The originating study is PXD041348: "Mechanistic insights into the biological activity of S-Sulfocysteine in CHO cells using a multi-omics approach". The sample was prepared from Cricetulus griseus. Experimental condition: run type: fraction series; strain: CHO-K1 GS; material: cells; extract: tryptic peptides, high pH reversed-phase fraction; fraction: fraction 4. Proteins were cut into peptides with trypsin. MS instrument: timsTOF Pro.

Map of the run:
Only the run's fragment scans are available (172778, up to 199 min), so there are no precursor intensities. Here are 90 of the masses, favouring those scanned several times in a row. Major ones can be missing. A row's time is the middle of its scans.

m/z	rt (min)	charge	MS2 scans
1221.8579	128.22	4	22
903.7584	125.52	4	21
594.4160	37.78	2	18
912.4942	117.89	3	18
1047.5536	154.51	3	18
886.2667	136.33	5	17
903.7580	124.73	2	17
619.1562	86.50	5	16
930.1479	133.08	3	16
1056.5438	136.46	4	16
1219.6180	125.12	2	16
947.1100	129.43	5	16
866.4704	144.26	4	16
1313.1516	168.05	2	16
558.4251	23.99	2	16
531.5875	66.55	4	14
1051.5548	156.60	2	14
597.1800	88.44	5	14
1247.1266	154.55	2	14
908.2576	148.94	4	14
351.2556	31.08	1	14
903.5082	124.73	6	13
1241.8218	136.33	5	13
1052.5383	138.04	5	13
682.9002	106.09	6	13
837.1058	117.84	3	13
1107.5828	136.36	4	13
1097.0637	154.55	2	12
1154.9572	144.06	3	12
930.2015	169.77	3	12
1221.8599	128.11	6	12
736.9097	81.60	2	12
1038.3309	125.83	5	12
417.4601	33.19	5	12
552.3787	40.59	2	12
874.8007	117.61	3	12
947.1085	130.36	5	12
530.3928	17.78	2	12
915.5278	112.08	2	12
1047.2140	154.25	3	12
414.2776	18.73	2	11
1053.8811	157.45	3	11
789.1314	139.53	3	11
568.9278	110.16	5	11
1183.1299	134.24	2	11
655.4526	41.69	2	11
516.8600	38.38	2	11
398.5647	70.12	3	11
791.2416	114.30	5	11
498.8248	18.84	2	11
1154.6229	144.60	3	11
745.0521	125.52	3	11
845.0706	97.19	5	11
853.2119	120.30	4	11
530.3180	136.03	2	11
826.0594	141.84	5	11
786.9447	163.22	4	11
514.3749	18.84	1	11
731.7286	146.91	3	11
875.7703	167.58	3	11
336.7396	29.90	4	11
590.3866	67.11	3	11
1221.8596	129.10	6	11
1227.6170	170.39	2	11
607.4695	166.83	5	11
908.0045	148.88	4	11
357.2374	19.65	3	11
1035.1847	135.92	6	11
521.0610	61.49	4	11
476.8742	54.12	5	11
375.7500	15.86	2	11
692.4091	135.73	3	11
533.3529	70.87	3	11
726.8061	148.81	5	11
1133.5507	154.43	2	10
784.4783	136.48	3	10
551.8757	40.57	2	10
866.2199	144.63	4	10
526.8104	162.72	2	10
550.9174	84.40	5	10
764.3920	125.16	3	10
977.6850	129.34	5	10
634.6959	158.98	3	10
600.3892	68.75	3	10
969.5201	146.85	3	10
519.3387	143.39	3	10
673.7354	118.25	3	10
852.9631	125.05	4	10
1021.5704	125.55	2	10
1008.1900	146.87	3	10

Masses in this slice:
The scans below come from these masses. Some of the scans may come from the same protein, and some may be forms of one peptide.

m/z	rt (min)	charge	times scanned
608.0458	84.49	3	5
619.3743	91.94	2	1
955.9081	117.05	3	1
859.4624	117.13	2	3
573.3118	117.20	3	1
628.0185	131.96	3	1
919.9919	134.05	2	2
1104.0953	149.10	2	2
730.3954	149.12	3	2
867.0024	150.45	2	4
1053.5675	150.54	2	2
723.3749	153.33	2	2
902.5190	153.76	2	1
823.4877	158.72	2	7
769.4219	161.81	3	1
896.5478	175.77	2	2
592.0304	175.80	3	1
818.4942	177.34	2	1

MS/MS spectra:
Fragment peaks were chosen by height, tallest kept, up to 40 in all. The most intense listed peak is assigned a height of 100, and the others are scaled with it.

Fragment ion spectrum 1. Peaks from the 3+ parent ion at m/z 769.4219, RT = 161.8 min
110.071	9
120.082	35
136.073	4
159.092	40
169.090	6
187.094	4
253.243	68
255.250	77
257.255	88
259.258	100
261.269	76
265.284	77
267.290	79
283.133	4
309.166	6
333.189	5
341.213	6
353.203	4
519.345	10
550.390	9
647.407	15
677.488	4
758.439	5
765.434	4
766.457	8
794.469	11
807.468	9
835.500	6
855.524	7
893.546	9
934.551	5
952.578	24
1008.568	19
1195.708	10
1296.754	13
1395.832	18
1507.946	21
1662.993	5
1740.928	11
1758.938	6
Labelled peaks:
- imm F, 120.082
- imm W, 159.092
- b2+, 519.345
- y2+, 550.390
- b3+, 647.407
- b4+, 794.469
- int. PTGFK[TMTpro], 835.500
- y5+, 855.524
- b5+, 893.546
- y6+, 952.578
- b6+, 1008.568
Possible identities: {"[TMTpro]-TIQFVDWC[Carbamidomethyl]PTGFK[TMTpro]V": "fairly high"}
Source protein: Tubulin alpha-1C chain (TUBA1C, P68365) (or a close relative)

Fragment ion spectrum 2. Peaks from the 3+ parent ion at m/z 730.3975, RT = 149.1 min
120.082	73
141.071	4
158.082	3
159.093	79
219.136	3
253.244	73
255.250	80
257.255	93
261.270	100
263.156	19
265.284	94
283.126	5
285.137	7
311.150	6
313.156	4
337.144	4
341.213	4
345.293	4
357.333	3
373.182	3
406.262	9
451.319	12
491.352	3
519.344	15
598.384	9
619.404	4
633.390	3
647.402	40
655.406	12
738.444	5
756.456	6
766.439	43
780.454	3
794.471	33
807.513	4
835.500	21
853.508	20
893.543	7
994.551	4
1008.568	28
Labelled peaks: none made
Possible identities: no confident match

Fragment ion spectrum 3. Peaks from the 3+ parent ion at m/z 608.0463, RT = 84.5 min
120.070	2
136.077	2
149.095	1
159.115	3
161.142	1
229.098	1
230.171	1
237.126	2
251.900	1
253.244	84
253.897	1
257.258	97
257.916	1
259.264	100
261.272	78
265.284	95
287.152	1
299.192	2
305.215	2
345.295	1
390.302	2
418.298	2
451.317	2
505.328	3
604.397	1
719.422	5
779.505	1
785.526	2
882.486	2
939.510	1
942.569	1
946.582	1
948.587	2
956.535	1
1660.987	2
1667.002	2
Labelled peaks:
- imm Y, 136.077
- intact tag, 305.215
- a1+, 390.302
- b1+, 418.298
- y1+, 451.317
- b2+, 505.328
- b3+, 604.397
- b4+, 719.422
- b5+, 882.486
- b6+, 939.510
Possible identities: {"[TMTpro]-LSVDYGK[TMTpro]K[TMTpro]": "medium", "[TMTpro]-ISVDYGK[TMTpro]K[TMTpro]": "very low"}
The I/L forms fit the peaks equally well.
Source protein: Tubulin alpha-1C chain (TUBA1C, P68365) (or a close relative)

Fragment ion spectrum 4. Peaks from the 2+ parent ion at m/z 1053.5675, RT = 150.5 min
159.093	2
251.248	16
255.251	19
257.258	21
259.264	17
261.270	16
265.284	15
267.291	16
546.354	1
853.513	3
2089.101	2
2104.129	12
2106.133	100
Labelled peaks:
- imm W, 159.093
- b2+, 546.354
- y5+, 853.513
- precursor+, 2106.133
Possible identities: {"[TMTpro]-IQFVDWC[Carbamidomethyl]PTGFK[TMTpro]": "low"}
Source protein: Tubulin alpha-1C chain (TUBA1C, P68365) (or a close relative), if the peptide is right

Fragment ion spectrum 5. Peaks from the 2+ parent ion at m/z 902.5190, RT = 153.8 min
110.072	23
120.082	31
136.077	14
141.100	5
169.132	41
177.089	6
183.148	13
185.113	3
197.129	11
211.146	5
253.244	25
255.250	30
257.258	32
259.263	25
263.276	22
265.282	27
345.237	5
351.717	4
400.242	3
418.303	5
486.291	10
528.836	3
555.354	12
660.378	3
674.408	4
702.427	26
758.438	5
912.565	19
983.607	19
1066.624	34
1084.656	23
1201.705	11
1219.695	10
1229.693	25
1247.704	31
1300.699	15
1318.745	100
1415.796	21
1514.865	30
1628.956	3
Labelled peaks:
- imm H, 110.072
- imm F, 120.082
- imm Y, 136.077
- int. PV-CO, 169.132
- y2+, 177.089
- int. PL-CO, 183.148
- int. PV, 197.129
- int. PL, 211.146
- b1+, 418.303
- y5+, 486.291
- b2+, 555.354
- b3+, 702.427
- b5+, 912.565
- b6+, 983.607
- b7-H2O+, 1066.624
- b7+, 1084.656
- b8-H2O+, 1229.693
- b8+, 1247.704
- b9+, 1318.745
- b10+, 1415.796
- b11+, 1514.865
Possible identities: {"[TMTpro]-IHFPLATYAPVISA": "high"}
Source protein: Tubulin alpha-1C chain (TUBA1C, P68365) (or a close relative)

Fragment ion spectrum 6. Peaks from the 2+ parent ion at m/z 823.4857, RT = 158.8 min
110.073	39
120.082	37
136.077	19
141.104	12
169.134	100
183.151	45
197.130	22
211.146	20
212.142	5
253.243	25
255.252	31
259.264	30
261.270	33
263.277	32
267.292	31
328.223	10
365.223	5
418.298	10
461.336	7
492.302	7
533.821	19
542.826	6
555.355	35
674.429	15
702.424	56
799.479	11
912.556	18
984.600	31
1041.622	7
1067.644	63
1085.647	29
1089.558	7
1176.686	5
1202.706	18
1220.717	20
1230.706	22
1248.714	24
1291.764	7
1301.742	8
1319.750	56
Compared with scan 5, the neutral mass is about 158.07 Da lighter. Recurring here: scan 5's b1+, b2+, b3+ and b5+. Shifted by that mass: scan 5's y5+ to 328.223 (y3+ here).
Labelled peaks:
- imm H, 110.073
- imm F, 120.082
- imm Y, 136.077
- y3+, 328.223
- b1+, 418.298
- b6++, 492.302
- b7-H2O++, 533.821
- b7++, 542.826
- b2+, 555.355
- a3+, 674.429
- b3+, 702.424
- b4+, 799.479
- b5+, 912.556
Possible identities: {"[TMTpro]-IHFPLATYAPVI": "high"}
Source protein: Tubulin alpha-1C chain (TUBA1C, P68365) (or a close relative)

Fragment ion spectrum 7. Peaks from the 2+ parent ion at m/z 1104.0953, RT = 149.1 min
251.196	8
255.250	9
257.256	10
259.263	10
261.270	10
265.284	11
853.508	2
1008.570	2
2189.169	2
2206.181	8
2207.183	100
Labelled peaks:
- y5+, 853.508
- b6+, 1008.570
- precursor+, 2207.183
Possible identities: {"[TMTpro]-TIQFVDWC[Carbamidomethyl]PTGFK[TMTpro]": "low"}
Source protein: Tubulin alpha-1C chain (TUBA1C, P68365) (or a close relative), if the peptide is right

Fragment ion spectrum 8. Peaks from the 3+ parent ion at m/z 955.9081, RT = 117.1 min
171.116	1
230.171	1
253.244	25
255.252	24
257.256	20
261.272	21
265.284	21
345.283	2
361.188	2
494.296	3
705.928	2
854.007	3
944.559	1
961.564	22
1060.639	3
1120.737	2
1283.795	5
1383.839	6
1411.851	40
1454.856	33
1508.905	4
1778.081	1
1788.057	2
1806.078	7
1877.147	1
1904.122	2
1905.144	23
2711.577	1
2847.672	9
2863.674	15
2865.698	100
Labelled peaks:
- int. PPTVV, 494.296
- b10++, 854.007
- b12-NH3++, 944.559
- y7+, 961.564
- y8+, 1060.639
- b5+, 1120.737
- b6+, 1283.795
- b7+, 1411.851
- y12+, 1454.856
- b8+, 1508.905
- a11+, 1778.081
- b11-H2O+, 1788.057
- b11+, 1806.078
- a12+, 1877.147
- b12+, 1905.144
- precursor+, 2865.698
Possible identities: {"[TMTpro]-K[TMTpro]VGINYQPPTVVPGGDLAK[TMTpro]": "fairly high"}
Source protein: Tubulin alpha-1C chain (TUBA1C, P68365) (or a close relative)

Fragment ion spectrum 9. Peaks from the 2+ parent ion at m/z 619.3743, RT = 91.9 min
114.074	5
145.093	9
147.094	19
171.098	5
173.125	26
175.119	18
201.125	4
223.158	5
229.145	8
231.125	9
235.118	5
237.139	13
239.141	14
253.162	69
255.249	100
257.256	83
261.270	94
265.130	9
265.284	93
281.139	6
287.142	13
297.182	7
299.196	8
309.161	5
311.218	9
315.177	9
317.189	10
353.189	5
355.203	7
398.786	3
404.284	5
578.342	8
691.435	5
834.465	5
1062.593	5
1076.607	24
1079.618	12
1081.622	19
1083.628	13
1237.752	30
Labelled peaks:
- y1+, 175.119
- b1+, 404.284
- b3+, 578.342
- b4+, 691.435
- y8+, 834.465
- precursor+, 1237.752
Possible identities: {"[TMTpro]-VSSITASLR": "medium"}
Source protein: Tubulin alpha-1C chain (TUBA1C, P68365) (or a close relative), if the peptide is right

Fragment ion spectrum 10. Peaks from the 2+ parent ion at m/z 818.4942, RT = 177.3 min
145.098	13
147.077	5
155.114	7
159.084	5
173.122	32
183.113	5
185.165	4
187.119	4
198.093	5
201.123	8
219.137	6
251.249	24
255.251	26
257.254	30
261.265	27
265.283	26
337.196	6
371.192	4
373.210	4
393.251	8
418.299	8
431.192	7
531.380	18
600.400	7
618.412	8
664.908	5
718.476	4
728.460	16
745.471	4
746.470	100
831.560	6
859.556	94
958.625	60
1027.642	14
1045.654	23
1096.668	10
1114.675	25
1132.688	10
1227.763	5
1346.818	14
Labelled peaks:
- y2-H2O+, 201.123
- y2+, 219.137
- y4-H2O+, 373.210
- b1+, 418.299
- b2+, 531.380
- b3-H2O+, 600.400
- b3+, 618.412
- a4+, 718.476
- b4-H2O+, 728.460
- b4+, 746.470
- a5+, 831.560
- b5+, 859.556
- b6+, 958.625
- b7-H2O+, 1027.642
- b7+, 1045.654
- b8-H2O+, 1114.675
- b8+, 1132.688
- b9-H2O+, 1227.763
- b10+, 1346.818
Possible identities: {"[TMTpro]-LISQIVSSITASL": "high"}
Source protein: Tubulin alpha-1C chain (TUBA1C, P68365) (or a close relative)

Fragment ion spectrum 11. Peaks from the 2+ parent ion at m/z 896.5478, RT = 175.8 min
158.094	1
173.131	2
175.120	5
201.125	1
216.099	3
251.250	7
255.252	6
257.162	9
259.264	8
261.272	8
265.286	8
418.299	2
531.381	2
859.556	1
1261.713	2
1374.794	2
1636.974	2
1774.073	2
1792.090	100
Compared with scan 10, the neutral mass is about 156.11 Da heavier. The peaks in common include that scan's b1+, b2+ and b5+.
Labelled peaks:
- y1-NH3+, 158.094
- y1+, 175.120
- b1+, 418.299
- b2+, 531.381
- b5+, 859.556
- y12+, 1261.713
- y13+, 1374.794
- precursor+, 1792.090
Possible identities: {"[TMTpro]-LISQIVSSITASLR": "fairly high"}
Source protein: Tubulin alpha-1C chain (TUBA1C, P68365) (or a close relative)

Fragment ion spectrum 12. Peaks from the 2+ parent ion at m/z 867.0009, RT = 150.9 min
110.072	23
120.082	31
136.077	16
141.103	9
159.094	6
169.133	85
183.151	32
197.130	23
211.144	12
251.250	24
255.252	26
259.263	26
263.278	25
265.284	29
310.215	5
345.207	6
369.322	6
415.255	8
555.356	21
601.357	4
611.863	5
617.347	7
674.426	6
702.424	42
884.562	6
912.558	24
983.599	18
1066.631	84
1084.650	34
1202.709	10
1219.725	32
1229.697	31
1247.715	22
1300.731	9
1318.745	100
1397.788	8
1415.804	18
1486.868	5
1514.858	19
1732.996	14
Compared with scan 5, the neutral mass is about 71.04 Da lighter. The peaks in common include that scan's b3+, b5+, b6+, b7+, b8+, b9+, b10+ and b11+. Shifted by that mass: scan 5's y5+ to 415.255 (y4+ here).
Labelled peaks:
- imm H, 110.072
- imm F, 120.082
- imm Y, 136.077
- int. PV-CO, 169.133
- int. PL-CO, 183.151
- int. PV, 197.130
- int. PL, 211.144
- y4+, 415.255
- b2+, 555.356
- a3+, 674.426
- b3+, 702.424
- a5+, 884.562
- b5+, 912.558
- b6+, 983.599
- b7-H2O+, 1066.631
- b7+, 1084.650
- b8-H2O+, 1229.697
- b8+, 1247.715
- b9-H2O+, 1300.731
- b9+, 1318.745
- b10-H2O+, 1397.788
- b10+, 1415.804
- a11+, 1486.868
- b11+, 1514.858
- precursor+, 1732.996
Possible identities: {"[TMTpro]-IHFPLATYAPVIS": "high"}
Source protein: Tubulin alpha-1C chain (TUBA1C, P68365) (or a close relative)

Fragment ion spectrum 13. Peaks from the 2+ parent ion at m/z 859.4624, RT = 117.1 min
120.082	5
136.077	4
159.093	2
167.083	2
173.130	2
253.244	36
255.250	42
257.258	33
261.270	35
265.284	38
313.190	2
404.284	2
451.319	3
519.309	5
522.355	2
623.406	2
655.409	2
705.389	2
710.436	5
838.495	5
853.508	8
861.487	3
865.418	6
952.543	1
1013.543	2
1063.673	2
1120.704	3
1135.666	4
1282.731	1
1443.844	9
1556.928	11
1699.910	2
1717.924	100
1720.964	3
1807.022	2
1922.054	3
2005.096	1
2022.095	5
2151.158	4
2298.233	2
Labelled peaks:
- imm F, 120.082
- imm W, 159.093
- b1+, 404.284
- y1+, 451.319
- b2+, 519.309
- y3+, 655.409
- b3+, 705.389
- y5+, 853.508
- b4+, 865.418
- y6+, 1013.543
- precursor+, 1717.924
Possible identities: {"[TMTpro]-VDWC[Carbamidomethyl]PTGFK[TMTpro]": "fairly high"}
Source protein: Tubulin alpha-1C chain (TUBA1C, P68365) (or a close relative)

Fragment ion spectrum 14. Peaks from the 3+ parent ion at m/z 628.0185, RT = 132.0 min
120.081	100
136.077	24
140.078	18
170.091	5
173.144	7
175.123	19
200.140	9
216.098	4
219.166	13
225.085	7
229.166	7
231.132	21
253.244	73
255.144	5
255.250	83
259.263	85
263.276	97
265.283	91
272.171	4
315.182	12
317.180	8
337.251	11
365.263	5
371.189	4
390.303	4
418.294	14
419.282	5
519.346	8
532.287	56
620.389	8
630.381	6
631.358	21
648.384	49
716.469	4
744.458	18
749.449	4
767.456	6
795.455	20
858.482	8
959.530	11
Labelled peaks:
- imm F, 120.081
- imm Y, 136.077
- y2-NH3+, 255.144
- y2+, 272.171
- a1+, 390.303
- b1+, 418.294
- b2+, 519.346
- y4+, 532.287
- a3+, 620.389
- b3-H2O+, 630.381
- y5+, 631.358
- b3+, 648.384
- a4+, 767.456
- b4+, 795.455
- y7+, 858.482
- y8+, 959.530
Possible identities: {"[TMTpro]-LTEFQTNLVPYPR": "high"}
Source protein: Tubulin alpha-1C chain (TUBA1C, P68365) (or a close relative)

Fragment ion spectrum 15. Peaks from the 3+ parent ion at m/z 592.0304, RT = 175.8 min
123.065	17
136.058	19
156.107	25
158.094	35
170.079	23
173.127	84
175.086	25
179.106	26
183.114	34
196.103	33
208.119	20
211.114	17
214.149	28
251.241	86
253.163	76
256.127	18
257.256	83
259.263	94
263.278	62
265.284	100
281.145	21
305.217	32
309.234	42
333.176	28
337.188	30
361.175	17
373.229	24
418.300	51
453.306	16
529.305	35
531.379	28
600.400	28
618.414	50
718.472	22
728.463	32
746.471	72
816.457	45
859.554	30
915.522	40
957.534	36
Relative to scan 11, the neutral mass is about 18.01 Da lighter. Shared peaks include that scan's b1+, b2+ and b5+.
Labelled peaks:
- y1-NH3+, 158.094
- b1+, 418.300
- y5+, 529.305
- b2+, 531.379
- b3-H2O+, 600.400
- b3+, 618.414
- a4+, 718.472
- b4-H2O+, 728.463
- b4+, 746.471
- y8+, 816.457
- b5+, 859.554
- y9+, 915.522
Possible identities: {"[TMTpro]-LISQIVSSIT[Dehydrated]ASLR": "low", "[TMTpro]-LISQIVSSITAS[Dehydrated]LR": "very low"}
Localization is not certain.
Source protein: Tubulin alpha-1C chain (TUBA1C, P68365) (or a close relative)

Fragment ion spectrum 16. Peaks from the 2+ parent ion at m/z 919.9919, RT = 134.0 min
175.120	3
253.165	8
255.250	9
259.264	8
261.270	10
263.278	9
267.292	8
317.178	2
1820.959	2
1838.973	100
Labelled peaks:
- y1+, 175.120
- precursor+, 1838.973
Possible identities: {"[TMTpro]-MLSNTTAIAEAWAR": "low"}
Source protein: Tubulin alpha-1C chain (TUBA1C, P68365) (or a close relative), if the peptide is right

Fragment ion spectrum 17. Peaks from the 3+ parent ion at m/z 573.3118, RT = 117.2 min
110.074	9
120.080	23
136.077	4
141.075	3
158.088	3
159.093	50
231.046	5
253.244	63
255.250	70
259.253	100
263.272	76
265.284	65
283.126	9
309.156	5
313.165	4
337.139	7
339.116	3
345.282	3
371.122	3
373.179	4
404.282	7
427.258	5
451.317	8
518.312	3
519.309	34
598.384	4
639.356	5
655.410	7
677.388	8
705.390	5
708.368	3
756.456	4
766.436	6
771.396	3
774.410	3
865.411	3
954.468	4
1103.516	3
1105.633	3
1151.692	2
The same neutral mass as scan 13, in a different charge state and at about the same time. The peaks in common include scan 13's b1+, b2+, b3+, b4+, y1+ and y3+.
Labelled peaks:
- imm F, 120.080
- imm W, 159.093
- b1+, 404.282
- y5++, 427.258
- y1+, 451.317
- b2+, 519.309
- y2+, 598.384
- y3+, 655.410
- a3+, 677.388
- b3+, 705.390
- y4+, 756.456
- b4+, 865.411
Possible identities: {"[TMTpro]-VDWC[Carbamidomethyl]PTGFK[TMTpro]": "high"}
Source protein: Tubulin alpha-1C chain (TUBA1C, P68365) (or a close relative)

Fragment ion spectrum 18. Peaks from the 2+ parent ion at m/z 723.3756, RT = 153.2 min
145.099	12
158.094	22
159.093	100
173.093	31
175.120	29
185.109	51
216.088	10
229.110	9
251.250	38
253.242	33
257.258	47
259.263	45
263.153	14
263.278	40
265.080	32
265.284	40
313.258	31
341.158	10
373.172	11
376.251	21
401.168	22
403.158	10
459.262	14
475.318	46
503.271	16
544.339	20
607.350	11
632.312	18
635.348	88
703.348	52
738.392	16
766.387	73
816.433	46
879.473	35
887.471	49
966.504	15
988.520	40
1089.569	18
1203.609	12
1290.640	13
Labelled peaks:
- y1-NH3+, 158.094
- imm W, 159.093
- y1+, 175.120
- y4+, 503.271
- y5+, 632.312
- y6+, 703.348
- y7+, 816.433
- y8+, 887.471
- y9+, 988.520
- y10+, 1089.569
- y11+, 1203.609
- y12+, 1290.640
Possible identities: {"[Acetyl]-LSNTTAIAEAWAR": "high"}
Source protein: Tubulin alpha-1C chain (TUBA1C, P68365) (or a close relative)

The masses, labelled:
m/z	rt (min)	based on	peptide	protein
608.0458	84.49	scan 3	[TMTpro]-LSVDYGK[TMTpro]K[TMTpro] (I or L uncertain)	TUBA1C (or a close relative)
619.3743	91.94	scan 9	[TMTpro]-VSSITASLR (uncertain)	TUBA1C (or a close relative), if the peptide is right
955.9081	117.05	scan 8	[TMTpro]-K[TMTpro]VGINYQPPTVVPGGDLAK[TMTpro]	TUBA1C (or a close relative)
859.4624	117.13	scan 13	[TMTpro]-VDWC[Carbamidomethyl]PTGFK[TMTpro]	TUBA1C (or a close relative)
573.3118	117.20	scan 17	[TMTpro]-VDWC[Carbamidomethyl]PTGFK[TMTpro]	TUBA1C (or a close relative)
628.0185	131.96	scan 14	[TMTpro]-LTEFQTNLVPYPR	TUBA1C (or a close relative)
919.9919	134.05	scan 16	[TMTpro]-MLSNTTAIAEAWAR (uncertain)	TUBA1C (or a close relative), if the peptide is right
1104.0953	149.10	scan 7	[TMTpro]-TIQFVDWC[Carbamidomethyl]PTGFK[TMTpro] (uncertain)	TUBA1C (or a close relative), if the peptide is right
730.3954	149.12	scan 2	not assigned	-
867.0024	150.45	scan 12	[TMTpro]-IHFPLATYAPVIS	TUBA1C (or a close relative)
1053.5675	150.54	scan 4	[TMTpro]-IQFVDWC[Carbamidomethyl]PTGFK[TMTpro] (uncertain)	TUBA1C (or a close relative), if the peptide is right
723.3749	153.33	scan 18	[Acetyl]-LSNTTAIAEAWAR	TUBA1C (or a close relative)
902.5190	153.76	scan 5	[TMTpro]-IHFPLATYAPVISA	TUBA1C (or a close relative)
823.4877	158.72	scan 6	[TMTpro]-IHFPLATYAPVI	TUBA1C (or a close relative)
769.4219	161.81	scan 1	[TMTpro]-TIQFVDWC[Carbamidomethyl]PTGFK[TMTpro]V	TUBA1C (or a close relative)
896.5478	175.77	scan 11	[TMTpro]-LISQIVSSITASLR	TUBA1C (or a close relative)
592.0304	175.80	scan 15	[TMTpro]-LISQIVSSIT[Dehydrated]ASLR (site uncertain)	TUBA1C (or a close relative)
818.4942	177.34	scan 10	[TMTpro]-LISQIVSSITASL	TUBA1C (or a close relative)

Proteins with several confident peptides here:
- Scans 1, 3, 5, 6, 8, 10, 11, 12, 13, 14, 15, 17 and 18: 11 peptides of Tubulin alpha-1C chain (TUBA1C, P68365). These scans cover residues 157-164, 230-243, 252-278, 340-370 and 378-390 of its 449 residues. Each could also come from a close relative. Scans 4, 7, 9 and 16 may belong here too.